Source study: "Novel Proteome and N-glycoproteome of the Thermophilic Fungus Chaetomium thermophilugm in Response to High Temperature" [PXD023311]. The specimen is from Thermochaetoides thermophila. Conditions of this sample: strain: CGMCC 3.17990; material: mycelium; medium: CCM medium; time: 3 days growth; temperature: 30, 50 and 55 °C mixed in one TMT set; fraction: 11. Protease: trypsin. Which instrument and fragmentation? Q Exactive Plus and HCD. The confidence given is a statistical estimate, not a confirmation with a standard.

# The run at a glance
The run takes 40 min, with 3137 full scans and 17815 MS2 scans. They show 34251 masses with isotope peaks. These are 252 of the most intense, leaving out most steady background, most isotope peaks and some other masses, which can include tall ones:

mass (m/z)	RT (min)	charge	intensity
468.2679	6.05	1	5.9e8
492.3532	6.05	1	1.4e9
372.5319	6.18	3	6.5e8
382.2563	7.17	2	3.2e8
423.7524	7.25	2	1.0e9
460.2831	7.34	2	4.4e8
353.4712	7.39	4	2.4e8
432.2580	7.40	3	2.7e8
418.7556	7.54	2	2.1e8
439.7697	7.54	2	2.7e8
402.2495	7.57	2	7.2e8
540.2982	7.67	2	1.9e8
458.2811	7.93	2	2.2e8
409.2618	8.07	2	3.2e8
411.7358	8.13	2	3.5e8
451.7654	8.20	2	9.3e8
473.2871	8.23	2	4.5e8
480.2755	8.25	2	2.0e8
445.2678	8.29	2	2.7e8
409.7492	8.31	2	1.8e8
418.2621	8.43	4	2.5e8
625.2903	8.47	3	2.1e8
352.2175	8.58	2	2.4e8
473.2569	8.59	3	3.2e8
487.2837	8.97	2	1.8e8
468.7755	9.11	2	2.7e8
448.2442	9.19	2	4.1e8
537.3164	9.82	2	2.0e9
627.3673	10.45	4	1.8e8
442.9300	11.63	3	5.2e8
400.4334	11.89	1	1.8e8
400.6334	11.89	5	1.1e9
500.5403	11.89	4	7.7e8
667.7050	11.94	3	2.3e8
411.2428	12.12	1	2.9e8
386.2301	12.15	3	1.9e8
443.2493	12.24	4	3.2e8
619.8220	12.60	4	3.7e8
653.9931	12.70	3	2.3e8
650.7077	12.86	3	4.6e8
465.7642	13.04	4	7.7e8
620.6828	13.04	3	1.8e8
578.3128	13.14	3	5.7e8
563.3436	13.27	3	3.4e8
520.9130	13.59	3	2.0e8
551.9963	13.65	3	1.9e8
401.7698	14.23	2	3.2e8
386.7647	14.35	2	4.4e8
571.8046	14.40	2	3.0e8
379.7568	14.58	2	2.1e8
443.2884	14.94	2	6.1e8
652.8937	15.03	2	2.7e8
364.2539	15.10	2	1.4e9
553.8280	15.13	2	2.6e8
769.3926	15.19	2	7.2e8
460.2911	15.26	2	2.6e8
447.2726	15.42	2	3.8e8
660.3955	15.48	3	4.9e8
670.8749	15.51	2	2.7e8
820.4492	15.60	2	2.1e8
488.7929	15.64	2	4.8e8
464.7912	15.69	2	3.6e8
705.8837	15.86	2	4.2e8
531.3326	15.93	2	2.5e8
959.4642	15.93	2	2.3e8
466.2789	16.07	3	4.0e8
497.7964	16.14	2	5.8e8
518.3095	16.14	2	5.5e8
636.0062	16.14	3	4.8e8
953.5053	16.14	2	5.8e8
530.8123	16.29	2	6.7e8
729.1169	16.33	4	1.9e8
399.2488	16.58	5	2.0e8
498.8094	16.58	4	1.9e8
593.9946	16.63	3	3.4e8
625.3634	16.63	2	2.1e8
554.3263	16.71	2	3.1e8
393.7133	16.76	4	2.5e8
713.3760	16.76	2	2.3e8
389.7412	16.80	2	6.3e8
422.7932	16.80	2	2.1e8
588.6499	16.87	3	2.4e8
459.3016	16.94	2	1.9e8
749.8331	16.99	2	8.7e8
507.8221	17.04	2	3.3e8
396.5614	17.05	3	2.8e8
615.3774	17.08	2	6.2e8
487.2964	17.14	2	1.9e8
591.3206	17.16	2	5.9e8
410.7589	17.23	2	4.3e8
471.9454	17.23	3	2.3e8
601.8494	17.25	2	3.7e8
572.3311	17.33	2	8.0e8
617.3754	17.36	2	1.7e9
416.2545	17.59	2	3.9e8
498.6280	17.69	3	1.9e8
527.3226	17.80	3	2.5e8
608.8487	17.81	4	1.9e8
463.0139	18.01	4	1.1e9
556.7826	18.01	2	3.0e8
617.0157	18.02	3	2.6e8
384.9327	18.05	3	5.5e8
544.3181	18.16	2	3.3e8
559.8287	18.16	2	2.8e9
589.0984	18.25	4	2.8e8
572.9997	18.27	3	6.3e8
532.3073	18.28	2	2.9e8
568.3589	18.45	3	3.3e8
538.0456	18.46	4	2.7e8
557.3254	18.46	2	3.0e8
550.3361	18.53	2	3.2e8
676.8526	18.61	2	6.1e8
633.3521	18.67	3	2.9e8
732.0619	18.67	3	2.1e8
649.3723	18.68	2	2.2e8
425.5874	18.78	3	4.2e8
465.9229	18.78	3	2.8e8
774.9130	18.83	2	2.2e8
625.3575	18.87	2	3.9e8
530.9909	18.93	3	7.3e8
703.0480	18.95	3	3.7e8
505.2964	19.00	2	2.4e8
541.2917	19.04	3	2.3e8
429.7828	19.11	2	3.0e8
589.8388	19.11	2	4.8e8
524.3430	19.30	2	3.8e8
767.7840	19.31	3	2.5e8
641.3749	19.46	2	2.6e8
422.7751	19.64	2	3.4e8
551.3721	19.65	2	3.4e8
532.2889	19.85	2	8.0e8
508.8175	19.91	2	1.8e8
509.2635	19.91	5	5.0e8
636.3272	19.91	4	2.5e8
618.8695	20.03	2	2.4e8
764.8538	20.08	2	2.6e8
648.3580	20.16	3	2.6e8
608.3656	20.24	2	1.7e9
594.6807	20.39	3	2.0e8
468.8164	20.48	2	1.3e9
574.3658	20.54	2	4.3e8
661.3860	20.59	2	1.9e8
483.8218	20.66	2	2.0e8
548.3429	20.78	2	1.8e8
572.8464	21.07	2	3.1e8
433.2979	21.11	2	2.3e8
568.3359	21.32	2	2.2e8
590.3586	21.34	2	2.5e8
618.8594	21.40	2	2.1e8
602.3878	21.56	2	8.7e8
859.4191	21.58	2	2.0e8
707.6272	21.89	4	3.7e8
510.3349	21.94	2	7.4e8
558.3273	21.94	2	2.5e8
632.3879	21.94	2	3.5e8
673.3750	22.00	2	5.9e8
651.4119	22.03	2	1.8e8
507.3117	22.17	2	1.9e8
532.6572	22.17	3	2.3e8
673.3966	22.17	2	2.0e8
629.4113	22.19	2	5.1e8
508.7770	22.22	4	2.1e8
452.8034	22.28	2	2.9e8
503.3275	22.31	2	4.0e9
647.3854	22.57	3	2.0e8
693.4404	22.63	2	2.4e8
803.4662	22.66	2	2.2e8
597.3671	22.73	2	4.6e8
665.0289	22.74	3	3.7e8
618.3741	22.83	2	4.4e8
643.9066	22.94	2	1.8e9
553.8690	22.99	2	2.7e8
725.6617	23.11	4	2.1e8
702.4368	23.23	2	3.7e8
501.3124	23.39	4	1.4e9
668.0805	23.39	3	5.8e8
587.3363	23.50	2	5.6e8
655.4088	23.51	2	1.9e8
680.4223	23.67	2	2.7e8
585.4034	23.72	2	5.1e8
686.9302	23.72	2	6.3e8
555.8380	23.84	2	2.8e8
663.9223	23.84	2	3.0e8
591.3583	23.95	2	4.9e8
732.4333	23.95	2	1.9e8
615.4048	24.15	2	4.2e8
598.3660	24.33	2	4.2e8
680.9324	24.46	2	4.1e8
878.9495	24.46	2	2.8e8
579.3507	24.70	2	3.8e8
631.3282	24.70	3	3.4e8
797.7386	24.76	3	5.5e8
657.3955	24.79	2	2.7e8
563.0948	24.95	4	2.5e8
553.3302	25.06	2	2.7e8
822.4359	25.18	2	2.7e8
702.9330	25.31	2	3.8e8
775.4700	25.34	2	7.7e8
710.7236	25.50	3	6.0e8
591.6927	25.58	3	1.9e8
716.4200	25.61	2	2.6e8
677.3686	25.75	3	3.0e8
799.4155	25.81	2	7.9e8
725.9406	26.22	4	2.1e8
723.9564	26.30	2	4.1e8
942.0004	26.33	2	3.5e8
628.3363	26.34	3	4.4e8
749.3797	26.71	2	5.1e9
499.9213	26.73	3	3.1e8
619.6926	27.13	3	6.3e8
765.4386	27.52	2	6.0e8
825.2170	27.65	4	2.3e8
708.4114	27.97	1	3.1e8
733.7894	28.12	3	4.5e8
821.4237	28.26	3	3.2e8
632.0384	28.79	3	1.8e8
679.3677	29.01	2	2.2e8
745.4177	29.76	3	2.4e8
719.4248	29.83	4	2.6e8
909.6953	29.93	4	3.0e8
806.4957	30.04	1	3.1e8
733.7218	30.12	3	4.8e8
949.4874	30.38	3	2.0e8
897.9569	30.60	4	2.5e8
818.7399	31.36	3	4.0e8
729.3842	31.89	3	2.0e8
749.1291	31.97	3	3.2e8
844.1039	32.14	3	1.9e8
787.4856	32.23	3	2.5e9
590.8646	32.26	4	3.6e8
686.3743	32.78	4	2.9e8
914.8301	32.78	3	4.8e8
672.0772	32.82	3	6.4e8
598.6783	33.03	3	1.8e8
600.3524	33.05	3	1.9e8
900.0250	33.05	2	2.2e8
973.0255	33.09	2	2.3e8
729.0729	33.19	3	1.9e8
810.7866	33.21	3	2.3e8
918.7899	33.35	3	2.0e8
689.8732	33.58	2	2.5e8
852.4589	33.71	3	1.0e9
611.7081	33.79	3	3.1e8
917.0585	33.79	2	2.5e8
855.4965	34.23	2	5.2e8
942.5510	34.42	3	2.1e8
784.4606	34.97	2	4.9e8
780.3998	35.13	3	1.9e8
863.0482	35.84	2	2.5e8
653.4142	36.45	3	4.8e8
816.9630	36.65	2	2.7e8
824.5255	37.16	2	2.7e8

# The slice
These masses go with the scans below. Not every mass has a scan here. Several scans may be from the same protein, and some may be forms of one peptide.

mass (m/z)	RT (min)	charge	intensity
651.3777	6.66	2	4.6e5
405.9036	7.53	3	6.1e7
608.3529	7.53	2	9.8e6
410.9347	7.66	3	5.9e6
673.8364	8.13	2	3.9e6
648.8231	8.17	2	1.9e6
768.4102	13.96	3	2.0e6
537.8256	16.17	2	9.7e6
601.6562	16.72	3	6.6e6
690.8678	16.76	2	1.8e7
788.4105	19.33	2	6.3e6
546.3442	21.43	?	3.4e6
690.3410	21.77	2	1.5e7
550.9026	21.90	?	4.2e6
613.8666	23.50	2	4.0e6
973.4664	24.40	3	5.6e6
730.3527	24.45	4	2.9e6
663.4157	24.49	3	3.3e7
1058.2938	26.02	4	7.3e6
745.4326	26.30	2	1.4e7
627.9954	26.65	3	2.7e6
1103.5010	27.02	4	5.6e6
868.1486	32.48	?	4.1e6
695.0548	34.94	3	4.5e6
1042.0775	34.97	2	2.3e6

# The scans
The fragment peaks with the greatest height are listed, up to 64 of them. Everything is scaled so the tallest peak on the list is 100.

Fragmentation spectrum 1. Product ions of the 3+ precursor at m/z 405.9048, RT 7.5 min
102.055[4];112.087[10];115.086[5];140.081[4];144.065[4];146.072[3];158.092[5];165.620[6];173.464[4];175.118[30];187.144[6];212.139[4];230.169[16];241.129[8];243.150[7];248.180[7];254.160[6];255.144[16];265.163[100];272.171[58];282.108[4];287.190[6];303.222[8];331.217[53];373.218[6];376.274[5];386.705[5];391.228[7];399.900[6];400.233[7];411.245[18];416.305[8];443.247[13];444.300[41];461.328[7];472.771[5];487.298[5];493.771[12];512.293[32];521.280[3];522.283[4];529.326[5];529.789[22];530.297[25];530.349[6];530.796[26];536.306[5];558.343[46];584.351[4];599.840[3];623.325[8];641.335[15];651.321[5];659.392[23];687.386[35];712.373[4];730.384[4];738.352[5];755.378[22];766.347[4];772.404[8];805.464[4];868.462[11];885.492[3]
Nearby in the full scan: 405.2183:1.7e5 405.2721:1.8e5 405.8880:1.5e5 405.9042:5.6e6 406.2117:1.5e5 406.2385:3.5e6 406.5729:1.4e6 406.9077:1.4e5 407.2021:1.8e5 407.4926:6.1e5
Best candidate: [+229.1629]-TLNETRPR - 0.99
Peak annotations:
y1: 175.12
y2: 272.17
y4++: 265.16
y6: 772.40
y6++: 386.71
y7: 885.49
y7++: 443.25
b1: 331.22
b2: 444.30
b3: 558.34
b4: 687.39
b6++: 472.77
y1-NH3: 158.09
y2-H2O: 254.16
y2-NH3: 255.14
y3-NH3: 411.25
y4-NH3: 512.29
y5-NH3: 641.34
y6-NH3: 755.38
y7-NH3: 868.46
a1: 303.22
a2: 416.31
a3: 530.35
a4: 659.39
p-H2O+++: 399.90
p-NH3+++: 400.23
immonium E: 102.06
immonium R-NH3: 112.09
whole tag: 230.17

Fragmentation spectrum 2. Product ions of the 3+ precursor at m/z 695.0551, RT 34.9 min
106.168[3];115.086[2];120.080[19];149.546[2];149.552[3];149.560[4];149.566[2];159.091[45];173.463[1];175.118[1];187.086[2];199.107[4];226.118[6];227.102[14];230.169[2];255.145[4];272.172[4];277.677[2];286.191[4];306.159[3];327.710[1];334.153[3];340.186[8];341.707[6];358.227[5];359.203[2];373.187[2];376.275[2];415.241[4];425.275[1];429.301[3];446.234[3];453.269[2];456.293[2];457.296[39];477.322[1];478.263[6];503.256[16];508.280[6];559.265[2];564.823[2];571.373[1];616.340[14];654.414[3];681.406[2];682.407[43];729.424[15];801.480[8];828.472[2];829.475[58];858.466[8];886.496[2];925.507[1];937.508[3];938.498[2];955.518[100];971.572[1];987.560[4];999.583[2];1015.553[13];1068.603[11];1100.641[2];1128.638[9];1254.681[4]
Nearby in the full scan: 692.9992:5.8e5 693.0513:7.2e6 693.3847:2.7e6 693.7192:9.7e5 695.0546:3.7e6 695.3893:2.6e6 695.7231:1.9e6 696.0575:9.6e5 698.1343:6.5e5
Best candidate: [+229.1629]-GAVPQFWLPEILGSSPR - 0.99
Peak annotations:
y1: 175.12
y2: 272.17
y3: 359.20
y4: 446.23
y5: 503.26
y6: 616.34
y7: 729.42
y8: 858.47
y9: 955.52
y9++: 478.26
y10: 1068.60
y11: 1254.68
b2: 358.23
b3: 457.30
b5: 682.41
b6: 829.48
b7: 1015.55
b8: 1128.64
y2-NH3: 255.15
y9-H2O: 937.51
y9-NH3: 938.50
a3: 429.30
a5: 654.41
a6: 801.48
a7: 987.56
a8: 1100.64
int PE-CO: 199.11
int PQ: 226.12
int PE: 227.10
int FW-CO: 306.16
int FW: 334.15
int LPE: 340.19
int PQF: 373.19
int LPEI: 453.27
int PQFW: 559.27
immonium F: 120.08
immonium W: 159.09
whole tag: 230.17

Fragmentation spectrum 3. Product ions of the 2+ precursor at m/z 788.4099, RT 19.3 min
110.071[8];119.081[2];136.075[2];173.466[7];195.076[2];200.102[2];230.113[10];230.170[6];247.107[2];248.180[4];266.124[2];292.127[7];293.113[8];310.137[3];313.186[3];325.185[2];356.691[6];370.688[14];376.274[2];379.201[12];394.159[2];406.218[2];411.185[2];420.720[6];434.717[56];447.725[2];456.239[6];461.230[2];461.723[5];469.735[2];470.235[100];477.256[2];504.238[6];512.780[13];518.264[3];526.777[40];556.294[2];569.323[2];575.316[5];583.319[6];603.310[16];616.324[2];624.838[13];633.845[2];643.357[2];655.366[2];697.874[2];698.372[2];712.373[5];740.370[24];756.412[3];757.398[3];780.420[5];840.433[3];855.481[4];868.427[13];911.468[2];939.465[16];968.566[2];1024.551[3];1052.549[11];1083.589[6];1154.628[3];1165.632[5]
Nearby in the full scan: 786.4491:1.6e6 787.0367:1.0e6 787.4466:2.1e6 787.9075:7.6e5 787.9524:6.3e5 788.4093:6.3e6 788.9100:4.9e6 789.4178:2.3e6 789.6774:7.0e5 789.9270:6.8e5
Best candidate: [+229.1629]-NC[+57.0215]VHQALLTQY - 0.99
Peak annotations:
y2: 310.14
y3: 411.19
b2: 504.24
b3: 603.31
b4: 740.37
b5: 868.43
b5++: 434.72
b6: 939.47
b6++: 470.24
b7: 1052.55
b7++: 526.78
b8: 1165.63
b8++: 583.32
b9++: 633.85
b10++: 697.87
y2-H2O: 292.13
y2-NH3: 293.11
y3-NH3: 394.16
b6-H2O++: 461.23
b6-NH3++: 461.72
b7-NH3++: 518.26
b9-H2O++: 624.84
a3: 575.32
a4: 712.37
a5: 840.43
a6: 911.47
a7: 1024.55
int QA: 200.10
int TQ: 230.11
int HQ: 266.12
int QAL: 313.19
immonium H: 110.07
immonium Y: 136.08
whole tag: 230.17
b10++ iso1: 698.37

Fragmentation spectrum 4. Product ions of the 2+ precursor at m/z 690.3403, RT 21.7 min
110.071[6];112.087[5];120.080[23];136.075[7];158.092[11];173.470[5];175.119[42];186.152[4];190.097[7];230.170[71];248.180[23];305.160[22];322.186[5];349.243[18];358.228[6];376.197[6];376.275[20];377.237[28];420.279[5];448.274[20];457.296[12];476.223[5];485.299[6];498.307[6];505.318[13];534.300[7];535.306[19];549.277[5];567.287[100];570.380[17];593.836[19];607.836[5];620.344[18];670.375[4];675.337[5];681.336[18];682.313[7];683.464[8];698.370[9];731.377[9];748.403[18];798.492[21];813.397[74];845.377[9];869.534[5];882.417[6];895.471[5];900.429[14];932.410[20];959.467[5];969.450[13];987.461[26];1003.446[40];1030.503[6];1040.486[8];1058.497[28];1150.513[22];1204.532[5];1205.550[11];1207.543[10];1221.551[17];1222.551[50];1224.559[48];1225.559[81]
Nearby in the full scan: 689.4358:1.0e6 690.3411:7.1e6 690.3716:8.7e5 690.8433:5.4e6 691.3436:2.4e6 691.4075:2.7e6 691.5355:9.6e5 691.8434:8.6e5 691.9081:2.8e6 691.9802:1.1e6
Best candidate: [+229.1629]-FASYDSSAFR - 0.99
Peak annotations:
y1: 175.12
y2: 322.19
y5: 567.29
y6: 682.31
y7: 845.38
y8: 932.41
y9: 1003.45
b1: 377.24
b2: 448.27
b3: 535.31
b4: 698.37
b5: 813.40
b6: 900.43
b7: 987.46
b8: 1058.50
y1-NH3: 158.09
y2-NH3: 305.16
y3-NH3: 376.20
y5-H2O: 549.28
b6-H2O: 882.42
b7-H2O: 969.45
b8-H2O: 1040.49
a1: 349.24
a2: 420.28
a4: 670.38
a7: 959.47
a8: 1030.50
p-H2O++: 681.34
immonium R-NH3: 112.09
immonium F: 120.08
immonium Y: 136.08
whole tag: 230.17

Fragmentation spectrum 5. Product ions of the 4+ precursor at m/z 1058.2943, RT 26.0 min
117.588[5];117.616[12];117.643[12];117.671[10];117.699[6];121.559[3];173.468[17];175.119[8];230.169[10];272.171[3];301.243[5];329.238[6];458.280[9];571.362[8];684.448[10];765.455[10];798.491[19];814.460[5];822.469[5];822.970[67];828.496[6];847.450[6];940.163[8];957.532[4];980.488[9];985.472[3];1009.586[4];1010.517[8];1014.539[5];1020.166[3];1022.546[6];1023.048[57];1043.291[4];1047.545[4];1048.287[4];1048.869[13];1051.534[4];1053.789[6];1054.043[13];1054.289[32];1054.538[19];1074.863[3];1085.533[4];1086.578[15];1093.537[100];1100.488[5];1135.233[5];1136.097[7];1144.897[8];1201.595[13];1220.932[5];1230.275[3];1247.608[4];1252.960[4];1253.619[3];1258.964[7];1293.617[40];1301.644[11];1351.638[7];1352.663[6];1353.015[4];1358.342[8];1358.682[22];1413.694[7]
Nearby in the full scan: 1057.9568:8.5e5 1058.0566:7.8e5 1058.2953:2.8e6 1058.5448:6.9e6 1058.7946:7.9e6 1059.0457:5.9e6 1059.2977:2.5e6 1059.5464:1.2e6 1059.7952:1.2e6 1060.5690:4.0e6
Best candidate: [+229.1629]-VELLNPNYK[+229.1629]DPSTDPEYLNRPDDEEITASPLAR - 0.99
Peak annotations:
y1: 175.12
y8: 828.50
y9: 957.53
y10: 1086.58
y11: 1201.60
y13: 1413.69
y17++: 980.49
y19++: 1093.54
y23++: 1293.62
y25+++: 1020.17
y28+++: 1144.90
b1: 329.24
b2: 458.28
b3: 571.36
b4: 684.45
b5: 798.49
b7: 1009.59
b9++: 765.46
b10++: 822.97
b14++: 1023.05
b16++: 1136.10
b22+++: 1010.52
b23+++: 1048.87
b29+++: 1258.96
b10-NH3++: 814.46
b14-NH3++: 1014.54
a1: 301.24
p-H2O++++: 1053.79
p-NH3++++: 1054.04
int PNYK[+229.1629]D: 847.45
whole tag: 230.17
p-NH3++++ iso1: 1054.29
p-NH3++++ iso2: 1054.54

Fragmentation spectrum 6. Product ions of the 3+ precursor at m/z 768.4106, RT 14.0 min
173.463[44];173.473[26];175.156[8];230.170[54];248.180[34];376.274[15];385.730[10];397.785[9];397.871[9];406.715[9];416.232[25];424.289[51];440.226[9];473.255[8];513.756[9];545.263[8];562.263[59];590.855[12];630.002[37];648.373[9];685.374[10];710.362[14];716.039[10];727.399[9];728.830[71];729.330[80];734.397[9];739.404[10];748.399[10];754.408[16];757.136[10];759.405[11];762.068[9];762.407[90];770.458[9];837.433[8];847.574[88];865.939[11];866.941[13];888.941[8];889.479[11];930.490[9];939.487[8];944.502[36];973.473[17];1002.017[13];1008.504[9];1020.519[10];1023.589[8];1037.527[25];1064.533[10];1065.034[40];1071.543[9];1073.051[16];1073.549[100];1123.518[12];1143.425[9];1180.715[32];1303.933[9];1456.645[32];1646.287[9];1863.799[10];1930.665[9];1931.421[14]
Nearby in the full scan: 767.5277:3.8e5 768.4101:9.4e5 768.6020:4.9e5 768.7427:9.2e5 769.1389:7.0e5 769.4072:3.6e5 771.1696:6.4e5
Best candidate: [+229.1629]-ADGSYREDFADGGK[+229.1629]K[+229.1629] - 0.99
Peak annotations:
y1: 376.27
y4: 847.57
y4++: 424.29
y7: 1180.72
y7++: 590.86
y8++: 648.37
y13++: 944.50
y13+++: 630.00
y14++: 1002.02
b2: 416.23
b3: 473.26
b6++: 440.23
b7: 1008.50
b8: 1123.52
b8++: 562.26
b11: 1456.65
b11++: 728.83
p-H2O+++: 762.41
whole tag: 230.17
b11++ iso1: 729.33

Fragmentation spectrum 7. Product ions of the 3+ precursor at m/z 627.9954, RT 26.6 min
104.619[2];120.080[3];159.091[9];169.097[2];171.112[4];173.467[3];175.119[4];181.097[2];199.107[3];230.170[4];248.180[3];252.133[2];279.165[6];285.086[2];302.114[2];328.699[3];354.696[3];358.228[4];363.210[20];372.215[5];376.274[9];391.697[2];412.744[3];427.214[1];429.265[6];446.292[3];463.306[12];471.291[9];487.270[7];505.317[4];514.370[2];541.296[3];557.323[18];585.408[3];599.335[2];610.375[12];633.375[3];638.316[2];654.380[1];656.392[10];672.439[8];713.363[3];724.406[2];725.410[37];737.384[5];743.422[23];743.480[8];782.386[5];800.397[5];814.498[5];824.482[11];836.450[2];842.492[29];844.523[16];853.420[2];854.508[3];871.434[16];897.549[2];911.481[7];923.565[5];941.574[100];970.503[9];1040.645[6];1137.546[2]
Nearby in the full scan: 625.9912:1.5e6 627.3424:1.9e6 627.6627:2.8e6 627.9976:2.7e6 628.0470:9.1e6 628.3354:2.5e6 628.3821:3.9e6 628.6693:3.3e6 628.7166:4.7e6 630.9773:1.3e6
Best candidate: [+229.1629]-QEPESAVWDFSK[+229.1629] as its M+1 isotope - 0.99
Peak annotations:
y1: 376.27
y2: 463.31
y3: 610.38
y5: 911.48
y7++: 541.30
b1: 358.23
b2: 487.27
b4: 713.36
b5: 800.40
b6: 871.43
b7: 970.50
b5-H2O: 782.39
b6-H2O: 853.42
immonium F: 120.08
immonium W: 159.09
whole tag: 230.17

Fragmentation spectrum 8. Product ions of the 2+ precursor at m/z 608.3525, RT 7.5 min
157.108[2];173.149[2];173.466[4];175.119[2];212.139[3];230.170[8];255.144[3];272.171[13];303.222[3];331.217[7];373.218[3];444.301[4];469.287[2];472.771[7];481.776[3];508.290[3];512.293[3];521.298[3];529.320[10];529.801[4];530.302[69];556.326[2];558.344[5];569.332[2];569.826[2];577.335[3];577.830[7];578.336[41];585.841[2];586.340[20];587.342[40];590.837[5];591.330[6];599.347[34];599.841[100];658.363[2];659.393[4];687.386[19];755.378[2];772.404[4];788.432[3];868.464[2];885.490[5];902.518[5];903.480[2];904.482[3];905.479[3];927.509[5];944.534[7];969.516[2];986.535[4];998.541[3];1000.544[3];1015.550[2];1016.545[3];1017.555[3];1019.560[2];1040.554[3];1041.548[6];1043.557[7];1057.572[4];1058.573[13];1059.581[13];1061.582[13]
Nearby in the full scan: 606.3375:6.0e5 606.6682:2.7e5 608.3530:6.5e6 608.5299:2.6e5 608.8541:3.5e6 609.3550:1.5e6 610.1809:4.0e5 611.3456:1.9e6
Same neutral mass as scan 1, at another charge and at about the same time. Recurring here: scan 1's b2, b3, b4, b6++, y1, y2, y6 and y7.
Best candidate: [+229.1629]-TLNETRPR - 0.99
Peak annotations:
y1: 175.12
y2: 272.17
y4: 529.32
y5: 658.36
y6: 772.40
y7: 885.49
b1: 331.22
b2: 444.30
b3: 558.34
b4: 687.39
b5: 788.43
b6: 944.53
b6++: 472.77
b7++: 521.30
y1-H2O: 157.11
y2-NH3: 255.14
y4-NH3: 512.29
y6-NH3: 755.38
y7-NH3: 868.46
b6-NH3: 927.51
a1: 303.22
a4: 659.39
p-H2O++: 599.35
p-NH3++: 599.84
whole tag: 230.17

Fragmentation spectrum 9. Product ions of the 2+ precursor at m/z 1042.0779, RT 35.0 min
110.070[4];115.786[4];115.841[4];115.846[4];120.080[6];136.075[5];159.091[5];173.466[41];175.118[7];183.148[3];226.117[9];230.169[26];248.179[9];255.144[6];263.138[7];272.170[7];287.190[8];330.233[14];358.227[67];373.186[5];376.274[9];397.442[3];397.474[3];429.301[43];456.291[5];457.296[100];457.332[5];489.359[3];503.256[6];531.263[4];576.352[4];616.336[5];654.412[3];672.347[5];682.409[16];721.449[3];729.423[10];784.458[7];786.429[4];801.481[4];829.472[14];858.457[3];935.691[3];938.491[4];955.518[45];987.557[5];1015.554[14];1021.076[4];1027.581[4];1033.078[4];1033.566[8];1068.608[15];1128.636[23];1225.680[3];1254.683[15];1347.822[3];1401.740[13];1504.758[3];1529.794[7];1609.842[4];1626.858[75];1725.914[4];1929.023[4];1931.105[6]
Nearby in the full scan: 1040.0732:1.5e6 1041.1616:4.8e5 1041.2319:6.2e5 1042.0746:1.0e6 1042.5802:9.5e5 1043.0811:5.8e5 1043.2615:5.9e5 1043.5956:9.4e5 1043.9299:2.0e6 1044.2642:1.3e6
Same neutral mass as scan 2, at another charge and at about the same time. Shared peaks include scan 2's y2, y5, y6, y7, y8, y9, y10 and y11.
Best candidate: [+229.1629]-GAVPQFWLPEILGSSPR - 0.99
Peak annotations:
y1: 175.12
y2: 272.17
y5: 503.26
y6: 616.34
y7: 729.42
y8: 858.46
y9: 955.52
y10: 1068.61
y11: 1254.68
y12: 1401.74
y13: 1529.79
y14: 1626.86
y15: 1725.91
b1: 287.19
b2: 358.23
b3: 457.30
b5: 682.41
b6: 829.47
b7: 1015.55
b8: 1128.64
b9: 1225.68
y2-NH3: 255.14
y9-NH3: 938.49
y14-NH3: 1609.84
a2: 330.23
a3: 429.30
a5: 654.41
a6: 801.48
a7: 987.56
p-H2O++: 1033.08
p-NH3++: 1033.57
int PQ: 226.12
int PQF: 373.19
int PQFWL: 672.35
immonium F: 120.08
immonium W: 159.09
whole tag: 230.17

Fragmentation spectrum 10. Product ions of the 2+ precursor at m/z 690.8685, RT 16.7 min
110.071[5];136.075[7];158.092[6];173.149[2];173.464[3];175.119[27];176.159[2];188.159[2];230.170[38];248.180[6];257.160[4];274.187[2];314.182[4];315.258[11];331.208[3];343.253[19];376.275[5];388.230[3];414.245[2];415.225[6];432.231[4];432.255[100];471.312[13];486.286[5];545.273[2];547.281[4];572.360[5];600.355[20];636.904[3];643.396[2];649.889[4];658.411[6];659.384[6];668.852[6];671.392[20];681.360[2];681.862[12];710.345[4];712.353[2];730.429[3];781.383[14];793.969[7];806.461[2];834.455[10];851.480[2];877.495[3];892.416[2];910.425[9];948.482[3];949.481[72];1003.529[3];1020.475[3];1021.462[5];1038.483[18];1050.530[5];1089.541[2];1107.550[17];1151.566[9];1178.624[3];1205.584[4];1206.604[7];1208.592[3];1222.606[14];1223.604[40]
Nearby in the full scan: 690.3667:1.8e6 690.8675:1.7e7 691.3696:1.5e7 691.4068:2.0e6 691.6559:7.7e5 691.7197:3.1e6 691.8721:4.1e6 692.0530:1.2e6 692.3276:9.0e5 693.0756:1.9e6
Best candidate: [+229.1629]-LQEAYDTGVR - 0.99
Peak annotations:
y1: 175.12
y2: 274.19
y3: 331.21
y4: 432.26
y5: 547.28
y6: 710.35
y7: 781.38
y8: 910.43
y9: 1038.48
b1: 343.25
b2: 471.31
b3: 600.36
b4: 671.39
b5: 834.46
b6: 949.48
b7: 1050.53
b8: 1107.55
y1-NH3: 158.09
y2-NH3: 257.16
y3-NH3: 314.18
y4-H2O: 414.25
y4-NH3: 415.23
y8-H2O: 892.42
y9-H2O: 1020.48
y9-NH3: 1021.46
b8-H2O: 1089.54
a1: 315.26
a3: 572.36
a4: 643.40
a5: 806.46
p-H2O++: 681.86
immonium Y: 136.08
whole tag: 230.17

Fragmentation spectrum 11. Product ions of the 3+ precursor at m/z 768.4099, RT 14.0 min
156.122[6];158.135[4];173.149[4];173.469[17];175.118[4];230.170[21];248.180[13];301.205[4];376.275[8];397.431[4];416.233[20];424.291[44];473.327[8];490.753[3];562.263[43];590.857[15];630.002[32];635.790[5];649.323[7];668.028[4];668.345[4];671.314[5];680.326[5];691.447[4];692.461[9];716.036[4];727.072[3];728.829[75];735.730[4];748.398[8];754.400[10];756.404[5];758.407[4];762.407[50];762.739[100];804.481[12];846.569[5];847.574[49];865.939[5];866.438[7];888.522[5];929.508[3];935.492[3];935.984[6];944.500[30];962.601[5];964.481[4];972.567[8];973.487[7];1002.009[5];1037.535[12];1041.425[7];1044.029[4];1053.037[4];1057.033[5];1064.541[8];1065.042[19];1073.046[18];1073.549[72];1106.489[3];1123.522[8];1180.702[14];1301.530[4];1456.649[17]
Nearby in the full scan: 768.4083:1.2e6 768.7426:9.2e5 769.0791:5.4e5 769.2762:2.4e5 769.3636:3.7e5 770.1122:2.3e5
The same precursor as scan 6 and at about the same time. The peaks in common include scan 6's y1, y4, y4++, y7, y7++, y13++, y13+++ and y14++.
Best candidate: [+229.1629]-ADGSYREDFADGGK[+229.1629]K[+229.1629] - 0.99
Peak annotations:
y1: 376.28
y4: 847.57
y4++: 424.29
y5: 962.60
y7: 1180.70
y7++: 590.86
y13++: 944.50
y13+++: 630.00
y14++: 1002.01
y14+++: 668.35
b1: 301.21
b2: 416.23
b8: 1123.52
b8++: 562.26
b10++: 671.31
b11: 1456.65
b11++: 728.83
b14++: 964.48
y13-H2O++: 935.49
y13-NH3++: 935.98
b8-NH3: 1106.49
p-H2O+++: 762.41
p-NH3+++: 762.74
whole tag: 230.17

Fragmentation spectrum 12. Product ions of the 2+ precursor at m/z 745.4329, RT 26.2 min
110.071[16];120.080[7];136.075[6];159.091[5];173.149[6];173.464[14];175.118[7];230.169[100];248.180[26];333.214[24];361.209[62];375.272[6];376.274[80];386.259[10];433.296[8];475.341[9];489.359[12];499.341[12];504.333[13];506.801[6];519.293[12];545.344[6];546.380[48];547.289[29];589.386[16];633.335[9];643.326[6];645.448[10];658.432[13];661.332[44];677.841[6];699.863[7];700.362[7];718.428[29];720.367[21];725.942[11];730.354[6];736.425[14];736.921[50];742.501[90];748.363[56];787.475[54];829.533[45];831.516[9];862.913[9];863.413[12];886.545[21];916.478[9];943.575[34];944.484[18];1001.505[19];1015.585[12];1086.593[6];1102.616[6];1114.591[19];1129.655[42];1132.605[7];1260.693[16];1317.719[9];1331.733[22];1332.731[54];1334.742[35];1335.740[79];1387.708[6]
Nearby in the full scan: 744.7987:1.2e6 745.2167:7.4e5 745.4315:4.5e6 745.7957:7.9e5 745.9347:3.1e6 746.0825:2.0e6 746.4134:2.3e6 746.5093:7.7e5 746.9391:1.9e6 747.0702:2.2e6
Best candidate: [+229.1629]-MWNSPVGLK[+229.1629] - 0.99
Peak annotations:
y1: 376.27
y2: 489.36
y3: 546.38
y4: 645.45
y5: 742.50
y6: 829.53
y7: 943.58
y8: 1129.66
b1: 361.21
b2: 547.29
b3: 661.33
b4: 748.36
b6: 944.48
b7: 1001.51
b8: 1114.59
b3-H2O: 643.33
b4-H2O: 730.35
a1: 333.21
a2: 519.29
a3: 633.34
a4: 720.37
a8: 1086.59
p-H2O++: 736.43
p-NH3++: 736.92
immonium W: 159.09
whole tag: 230.17

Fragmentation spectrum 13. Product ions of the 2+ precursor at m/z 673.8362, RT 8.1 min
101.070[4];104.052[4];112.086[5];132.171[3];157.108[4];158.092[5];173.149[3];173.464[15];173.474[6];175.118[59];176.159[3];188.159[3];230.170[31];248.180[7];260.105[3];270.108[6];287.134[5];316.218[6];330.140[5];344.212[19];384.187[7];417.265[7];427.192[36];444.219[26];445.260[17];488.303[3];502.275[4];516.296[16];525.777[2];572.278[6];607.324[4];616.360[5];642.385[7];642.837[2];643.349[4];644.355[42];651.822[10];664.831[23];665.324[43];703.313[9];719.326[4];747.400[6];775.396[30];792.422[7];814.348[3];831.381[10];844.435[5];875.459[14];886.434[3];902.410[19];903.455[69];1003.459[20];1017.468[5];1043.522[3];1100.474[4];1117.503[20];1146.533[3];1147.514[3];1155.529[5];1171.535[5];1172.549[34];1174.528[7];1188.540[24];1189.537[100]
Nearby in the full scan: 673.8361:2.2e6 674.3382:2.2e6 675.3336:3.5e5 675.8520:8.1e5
Best candidate: [+229.1629]-NTAQMQPGDR - 0.99
Peak annotations:
y1: 175.12
y4: 444.22
y5: 572.28
y6: 703.31
y7: 831.38
y8: 902.41
y9: 1003.46
b1: 344.21
b2: 445.26
b3: 516.30
b4: 644.36
b5: 775.40
b6: 903.46
b9: 1172.55
y1-H2O: 157.11
y1-NH3: 158.09
y3-NH3: 330.14
y4-NH3: 427.19
y7-NH3: 814.35
b6-NH3: 886.43
b9-NH3: 1155.53
a1: 316.22
a2: 417.27
a3: 488.30
a4: 616.36
a5: 747.40
a6: 875.46
p-H2O++: 664.83
p-NH3++: 665.32
int QM: 260.11
int PGD: 270.11
immonium Q: 101.07
immonium M: 104.05
immonium R-NH3: 112.09
whole tag: 230.17

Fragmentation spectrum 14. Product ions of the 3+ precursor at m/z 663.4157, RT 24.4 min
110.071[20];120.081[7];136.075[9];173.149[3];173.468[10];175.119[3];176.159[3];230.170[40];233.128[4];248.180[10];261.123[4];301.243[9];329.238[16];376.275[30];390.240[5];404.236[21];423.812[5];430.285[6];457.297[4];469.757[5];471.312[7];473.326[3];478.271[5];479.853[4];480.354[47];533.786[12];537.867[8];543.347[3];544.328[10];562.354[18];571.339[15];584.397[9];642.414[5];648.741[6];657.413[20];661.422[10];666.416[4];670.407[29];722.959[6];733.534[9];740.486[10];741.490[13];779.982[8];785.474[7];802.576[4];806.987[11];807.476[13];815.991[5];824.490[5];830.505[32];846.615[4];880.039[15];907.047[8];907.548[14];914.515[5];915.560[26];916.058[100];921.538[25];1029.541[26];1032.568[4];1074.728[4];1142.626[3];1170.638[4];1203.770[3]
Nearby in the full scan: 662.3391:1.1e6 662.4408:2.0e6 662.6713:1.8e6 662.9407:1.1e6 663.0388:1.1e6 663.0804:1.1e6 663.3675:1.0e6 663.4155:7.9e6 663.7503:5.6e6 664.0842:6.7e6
Best candidate: [+229.1629]-VTNLQEDLLK[+229.1629]K[+229.1629] - 0.99
Peak annotations:
y1: 376.28
y2: 733.53
y3: 846.62
y3++: 423.81
y4++: 480.35
y5: 1074.73
y5++: 537.87
y6: 1203.77
y7++: 666.42
y8++: 722.96
y9++: 779.98
y10++: 830.51
b1: 329.24
b2: 430.29
b3: 544.33
b4: 657.41
b5: 785.47
b6: 914.52
b7: 1029.54
b8: 1142.63
b10++: 806.99
a1: 301.24
whole tag: 230.17

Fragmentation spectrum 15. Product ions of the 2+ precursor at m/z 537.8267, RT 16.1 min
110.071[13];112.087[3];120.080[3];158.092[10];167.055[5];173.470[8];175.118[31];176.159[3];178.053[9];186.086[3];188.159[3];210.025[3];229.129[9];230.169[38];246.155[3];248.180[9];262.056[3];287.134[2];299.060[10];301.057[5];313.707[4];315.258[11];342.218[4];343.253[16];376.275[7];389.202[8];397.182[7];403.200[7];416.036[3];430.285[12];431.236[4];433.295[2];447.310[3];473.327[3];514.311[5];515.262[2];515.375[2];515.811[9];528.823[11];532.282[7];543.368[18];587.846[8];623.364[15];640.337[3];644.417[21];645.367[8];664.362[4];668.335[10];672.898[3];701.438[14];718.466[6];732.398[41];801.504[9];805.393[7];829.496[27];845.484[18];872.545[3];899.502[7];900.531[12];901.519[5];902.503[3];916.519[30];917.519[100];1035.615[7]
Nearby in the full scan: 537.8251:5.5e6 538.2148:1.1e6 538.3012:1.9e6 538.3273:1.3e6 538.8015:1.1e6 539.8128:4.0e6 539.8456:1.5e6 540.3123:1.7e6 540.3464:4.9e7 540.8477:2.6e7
Best candidate: [+229.1629]-LSLTGQAR - 0.99
Peak annotations:
y1: 175.12
y2: 246.16
y4: 431.24
y5: 532.28
y6: 645.37
y7: 732.40
b1: 343.25
b2: 430.29
b3: 543.37
b4: 644.42
b5: 701.44
b6: 829.50
b7: 900.53
y1-NH3: 158.09
y2-NH3: 229.13
a1: 315.26
a3: 515.38
a6: 801.50
p-H2O++: 528.82
int TGQ: 287.13
immonium R-NH3: 112.09
whole tag: 230.17

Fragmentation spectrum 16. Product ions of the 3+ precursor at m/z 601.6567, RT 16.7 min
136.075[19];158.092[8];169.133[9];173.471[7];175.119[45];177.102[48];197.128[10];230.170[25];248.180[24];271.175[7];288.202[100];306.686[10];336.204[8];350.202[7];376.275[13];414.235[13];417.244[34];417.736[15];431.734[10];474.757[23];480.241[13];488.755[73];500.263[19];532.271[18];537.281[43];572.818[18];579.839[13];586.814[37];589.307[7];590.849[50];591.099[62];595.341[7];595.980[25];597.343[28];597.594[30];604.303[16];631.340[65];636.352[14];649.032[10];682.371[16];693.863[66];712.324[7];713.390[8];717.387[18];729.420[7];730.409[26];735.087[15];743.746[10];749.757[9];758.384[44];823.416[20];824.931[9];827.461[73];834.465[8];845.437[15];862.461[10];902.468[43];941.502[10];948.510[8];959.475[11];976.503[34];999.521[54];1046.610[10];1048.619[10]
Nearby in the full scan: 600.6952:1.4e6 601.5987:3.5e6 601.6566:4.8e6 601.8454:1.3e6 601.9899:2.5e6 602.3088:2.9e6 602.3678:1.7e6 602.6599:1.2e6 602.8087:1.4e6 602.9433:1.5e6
Best candidate: [+229.1629]-RPESYNPVVDEIR - 0.99
Peak annotations:
y1: 175.12
y2: 288.20
y3: 417.24
y4: 532.27
y5: 631.34
y6: 730.41
y7: 827.46
y7++: 414.24
y8: 941.50
b3++: 306.69
b4++: 350.20
b5: 862.46
b5++: 431.73
b6: 976.50
b6++: 488.76
b7++: 537.28
b8++: 586.81
b9++: 636.35
b10++: 693.86
b11++: 758.38
y1-NH3: 158.09
y2-NH3: 271.18
b3-NH3: 595.34
b4-NH3: 682.37
b5-NH3: 845.44
b6-NH3: 959.48
b6-NH3++: 480.24
a5: 834.47
a6: 948.51
p-NH3+++: 595.98
int PV-CO: 169.13
int PV: 197.13
immonium Y: 136.08
whole tag: 230.17

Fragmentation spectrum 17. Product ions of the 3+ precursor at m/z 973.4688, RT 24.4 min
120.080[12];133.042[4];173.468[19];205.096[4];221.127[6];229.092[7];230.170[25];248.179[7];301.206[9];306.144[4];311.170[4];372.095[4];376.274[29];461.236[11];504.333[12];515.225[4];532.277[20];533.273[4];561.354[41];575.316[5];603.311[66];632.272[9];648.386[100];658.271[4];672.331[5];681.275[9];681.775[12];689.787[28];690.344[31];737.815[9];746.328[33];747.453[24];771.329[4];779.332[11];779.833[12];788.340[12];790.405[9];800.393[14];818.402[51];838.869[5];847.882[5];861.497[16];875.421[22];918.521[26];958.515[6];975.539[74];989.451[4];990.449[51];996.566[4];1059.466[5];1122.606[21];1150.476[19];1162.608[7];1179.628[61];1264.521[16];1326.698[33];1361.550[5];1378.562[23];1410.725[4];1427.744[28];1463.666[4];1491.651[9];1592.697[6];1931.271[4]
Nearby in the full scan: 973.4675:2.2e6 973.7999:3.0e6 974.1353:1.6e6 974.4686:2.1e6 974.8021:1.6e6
Best candidate: [+229.1629]-AC[+57.0215]AASQGDC[+57.0215]NNLTFGFGGNVSGQK[+229.1629] - 0.99
Peak annotations:
y1: 376.27
y2: 504.33
y3: 561.35
y4: 648.39
y5: 747.45
y6: 861.50
y7: 918.52
y8: 975.54
y9: 1122.61
y10: 1179.63
y11: 1326.70
y12: 1427.74
b1: 301.21
b2: 461.24
b3: 532.28
b4: 603.31
b5: 690.34
b6: 818.40
b7: 875.42
b8: 990.45
b9: 1150.48
b10: 1264.52
b11: 1378.56
b12: 1491.65
b13: 1592.70
y8-NH3: 958.52
y10-NH3: 1162.61
y12-NH3: 1410.73
b5-H2O: 672.33
b6-H2O: 800.39
a4: 575.32
a6: 790.41
int FG: 205.10
int NN: 229.09
int TFG: 306.14
immonium F: 120.08
immonium C(cam): 133.04
whole tag: 230.17

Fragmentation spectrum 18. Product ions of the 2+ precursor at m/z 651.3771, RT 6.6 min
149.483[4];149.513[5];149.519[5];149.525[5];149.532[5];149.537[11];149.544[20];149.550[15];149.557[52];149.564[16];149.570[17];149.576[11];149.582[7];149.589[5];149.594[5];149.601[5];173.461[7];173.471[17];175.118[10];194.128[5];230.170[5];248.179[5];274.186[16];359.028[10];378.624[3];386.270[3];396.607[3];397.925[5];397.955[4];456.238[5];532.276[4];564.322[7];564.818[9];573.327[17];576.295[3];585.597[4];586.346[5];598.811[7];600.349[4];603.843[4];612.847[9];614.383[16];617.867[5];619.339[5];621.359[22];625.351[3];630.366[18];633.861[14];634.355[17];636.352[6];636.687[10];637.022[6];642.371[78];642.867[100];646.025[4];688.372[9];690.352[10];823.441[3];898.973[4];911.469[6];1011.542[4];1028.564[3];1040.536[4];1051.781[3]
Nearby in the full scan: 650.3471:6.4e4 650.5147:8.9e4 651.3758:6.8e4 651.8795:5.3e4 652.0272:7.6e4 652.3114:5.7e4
Best candidate: [+229.1629]-RIDREEVR - 0.55
Peak annotations:
y1: 175.12
y2: 274.19
y4: 532.28
y5: 688.37
b1: 386.27
b3: 614.38
b6: 1028.56
b7++: 564.32
b6-NH3: 1011.54
p-H2O++: 642.37
p-NH3++: 642.87
whole tag: 230.17
b7++ iso1: 564.82

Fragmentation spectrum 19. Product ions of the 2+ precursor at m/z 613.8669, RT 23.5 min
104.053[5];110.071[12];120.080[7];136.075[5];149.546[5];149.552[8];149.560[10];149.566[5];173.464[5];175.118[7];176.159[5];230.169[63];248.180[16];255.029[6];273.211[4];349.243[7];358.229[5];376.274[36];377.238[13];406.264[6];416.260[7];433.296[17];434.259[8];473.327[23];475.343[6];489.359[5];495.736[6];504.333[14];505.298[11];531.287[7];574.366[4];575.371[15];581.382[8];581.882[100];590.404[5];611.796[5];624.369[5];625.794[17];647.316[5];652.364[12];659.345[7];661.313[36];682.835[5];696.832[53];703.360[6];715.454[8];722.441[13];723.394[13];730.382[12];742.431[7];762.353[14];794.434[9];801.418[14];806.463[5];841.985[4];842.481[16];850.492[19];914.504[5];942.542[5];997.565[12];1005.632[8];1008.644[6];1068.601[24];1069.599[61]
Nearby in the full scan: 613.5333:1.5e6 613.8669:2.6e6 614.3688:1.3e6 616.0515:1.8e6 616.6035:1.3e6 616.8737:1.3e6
Best candidate: [+229.1629]-FGAFAAGK[+229.1629] - 0.99
Peak annotations:
y1: 376.27
y2: 433.30
y3: 504.33
y4: 575.37
y5: 722.44
y7: 850.49
b1: 377.24
b2: 434.26
b3: 505.30
b4: 652.36
b5: 723.39
b6: 794.43
a1: 349.24
a2: 406.26
a4: 624.37
immonium F: 120.08
whole tag: 230.17

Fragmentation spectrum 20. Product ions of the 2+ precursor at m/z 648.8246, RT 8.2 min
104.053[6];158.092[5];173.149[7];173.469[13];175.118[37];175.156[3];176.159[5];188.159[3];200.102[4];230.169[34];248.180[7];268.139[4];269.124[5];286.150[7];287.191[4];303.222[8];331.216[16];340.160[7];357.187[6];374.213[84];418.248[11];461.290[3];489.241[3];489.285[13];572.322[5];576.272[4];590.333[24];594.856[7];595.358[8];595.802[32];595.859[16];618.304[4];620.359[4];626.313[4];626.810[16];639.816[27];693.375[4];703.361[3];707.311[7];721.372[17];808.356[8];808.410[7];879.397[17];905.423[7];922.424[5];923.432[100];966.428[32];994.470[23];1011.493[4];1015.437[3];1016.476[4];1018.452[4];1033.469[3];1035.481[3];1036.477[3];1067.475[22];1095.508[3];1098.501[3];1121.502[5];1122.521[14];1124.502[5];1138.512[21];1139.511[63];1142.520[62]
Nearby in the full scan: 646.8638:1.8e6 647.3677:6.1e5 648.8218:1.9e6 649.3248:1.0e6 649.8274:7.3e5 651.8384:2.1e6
Best candidate: [+229.1629]-TSATMSDAQR - 0.99
Peak annotations:
y1: 175.12
y3: 374.21
y4: 489.24
y5: 576.27
y6: 707.31
y7: 808.36
y8: 879.40
y9: 966.43
b1: 331.22
b2: 418.25
b3: 489.29
b4: 590.33
b5: 721.37
b6: 808.41
b7: 923.43
b8: 994.47
b9: 1122.52
y1-NH3: 158.09
y2-NH3: 286.15
y3-NH3: 357.19
b4-H2O: 572.32
b5-H2O: 703.36
b7-H2O: 905.42
a1: 303.22
a3: 461.29
a5: 693.38
p-H2O++: 639.82
int AQ: 200.10
immonium M: 104.05
whole tag: 230.17

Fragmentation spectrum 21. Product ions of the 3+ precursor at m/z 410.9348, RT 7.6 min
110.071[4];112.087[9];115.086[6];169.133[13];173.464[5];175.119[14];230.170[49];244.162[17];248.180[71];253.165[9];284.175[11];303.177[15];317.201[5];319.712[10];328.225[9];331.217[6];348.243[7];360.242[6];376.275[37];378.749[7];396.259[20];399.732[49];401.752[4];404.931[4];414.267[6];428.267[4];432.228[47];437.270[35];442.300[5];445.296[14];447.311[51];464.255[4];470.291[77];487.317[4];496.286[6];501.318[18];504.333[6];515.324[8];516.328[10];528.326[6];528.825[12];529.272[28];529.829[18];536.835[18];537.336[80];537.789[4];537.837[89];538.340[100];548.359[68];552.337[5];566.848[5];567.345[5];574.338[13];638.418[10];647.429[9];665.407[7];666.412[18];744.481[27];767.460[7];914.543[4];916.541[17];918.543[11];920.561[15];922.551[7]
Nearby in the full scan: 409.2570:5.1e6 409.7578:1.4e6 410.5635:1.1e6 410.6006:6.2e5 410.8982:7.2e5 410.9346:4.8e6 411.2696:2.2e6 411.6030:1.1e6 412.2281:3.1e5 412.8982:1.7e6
Best candidate: [+229.1629]-TRPVTAK[+229.1629] - 0.99
Peak annotations:
y1: 376.28
y2: 447.31
y3: 548.36
y4: 647.43
y5: 744.48
b1: 331.22
b2: 487.32
b2++: 244.16
b6++: 428.27
b2-NH3: 470.29
b3-NH3: 567.35
b3-NH3++: 284.18
b4-NH3: 666.41
b5-NH3: 767.46
p-H2O+++: 404.93
immonium R-NH3: 112.09
whole tag: 230.17

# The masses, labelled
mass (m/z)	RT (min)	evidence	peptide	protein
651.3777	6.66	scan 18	[+229.1629]-RIDREEVR (uncertain)	Putative oxysterol binding protein (G0SDA8), if the peptide is right
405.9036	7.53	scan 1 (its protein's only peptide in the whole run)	[+229.1629]-TLNETRPR	Uncharacterized protein (G0S5M5) (rests on one peptide)
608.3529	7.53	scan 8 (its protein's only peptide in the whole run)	[+229.1629]-TLNETRPR	Uncharacterized protein (G0S5M5) (rests on one peptide)
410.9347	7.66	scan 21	[+229.1629]-TRPVTAK[+229.1629]	PWWP domain-containing protein (G0S0B8)
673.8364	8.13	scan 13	[+229.1629]-NTAQMQPGDR	Putative oxysterol binding protein (G0SDA8)
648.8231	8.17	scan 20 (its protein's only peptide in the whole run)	[+229.1629]-TSATMSDAQR	Putative heat shock protein (G0RY37) (rests on one peptide)
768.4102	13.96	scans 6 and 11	[+229.1629]-ADGSYREDFADGGK[+229.1629]K[+229.1629]	PWWP domain-containing protein (G0S0B8)
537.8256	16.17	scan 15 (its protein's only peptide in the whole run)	[+229.1629]-LSLTGQAR	Uncharacterized protein (G0S8T3) (rests on one peptide)
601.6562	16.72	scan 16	[+229.1629]-RPESYNPVVDEIR	Oxidoreductase-like protein (G0RY71)
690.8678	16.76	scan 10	[+229.1629]-LQEAYDTGVR	Putative oxysterol binding protein (G0SDA8)
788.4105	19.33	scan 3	[+229.1629]-NC[+57.0215]VHQALLTQY	Hsp90 chaperone protein kinase-targeting subunit (G0S6B8)
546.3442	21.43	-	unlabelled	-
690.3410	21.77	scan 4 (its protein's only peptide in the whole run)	[+229.1629]-FASYDSSAFR	Uncharacterized protein (G0RYR7) (rests on one peptide)
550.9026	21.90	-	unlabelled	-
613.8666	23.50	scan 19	[+229.1629]-FGAFAAGK[+229.1629]	Oxidoreductase-like protein (G0RY71)
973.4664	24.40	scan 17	[+229.1629]-AC[+57.0215]AASQGDC[+57.0215]NNLTFGFGGNVSGQK[+229.1629]	Putative oxysterol binding protein (G0SDA8)
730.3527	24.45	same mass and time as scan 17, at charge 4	[+229.1629]-AC[+57.0215]AASQGDC[+57.0215]NNLTFGFGGNVSGQK[+229.1629]	Putative oxysterol binding protein (G0SDA8)
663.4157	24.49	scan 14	[+229.1629]-VTNLQEDLLK[+229.1629]K[+229.1629]	Hsp90 chaperone protein kinase-targeting subunit (G0S6B8)
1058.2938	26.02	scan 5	[+229.1629]-VELLNPNYK[+229.1629]DPSTDPEYLNRPDDEEITASPLAR	Hsp90 chaperone protein kinase-targeting subunit (G0S6B8)
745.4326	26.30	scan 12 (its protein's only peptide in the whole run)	[+229.1629]-MWNSPVGLK[+229.1629]	Mitochondrial pyruvate carrier (G0S1P4) (rests on one peptide)
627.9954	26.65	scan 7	[+229.1629]-QEPESAVWDFSK[+229.1629] as its M+1 isotope	Putative oxysterol binding protein (G0SDA8)
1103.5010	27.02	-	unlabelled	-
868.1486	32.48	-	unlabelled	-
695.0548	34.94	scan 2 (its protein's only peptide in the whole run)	[+229.1629]-GAVPQFWLPEILGSSPR	UDENN domain-containing protein (G0RXY2) (rests on one peptide)
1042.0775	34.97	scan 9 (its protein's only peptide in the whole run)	[+229.1629]-GAVPQFWLPEILGSSPR	UDENN domain-containing protein (G0RXY2) (rests on one peptide)

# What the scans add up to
- Scans 3, 5 and 14: 3 peptides of Hsp90 chaperone protein kinase-targeting subunit (CTHT_0026190, G0S6B8, Chaetomium thermophilum). These scans cover residues 164-174, 222-254 and 304-314 of its 503 residues.
- Scans 6, 11 and 21: 2 peptides of PWWP domain-containing protein (CTHT_0009460, G0S0B8, Chaetomium thermophilum). These scans cover residues 176-182 and 184-198 of its 544 residues.
- Scans 7, 10, 13 and 17: 4 peptides of Putative oxysterol binding protein (CTHT_0051110, G0SDA8, Chaetomium thermophilum). These scans cover residues 1232-1241, 1592-1603, 2161-2184 and 2340-2349 of its 2394 residues. Scan 18 may belong here too.
- Scans 16 and 19: 2 peptides of Oxidoreductase-like protein (CTHT_0005650, G0RY71, Chaetomium thermophilum). These scans cover residues 39-51 and 163-170 of its 252 residues.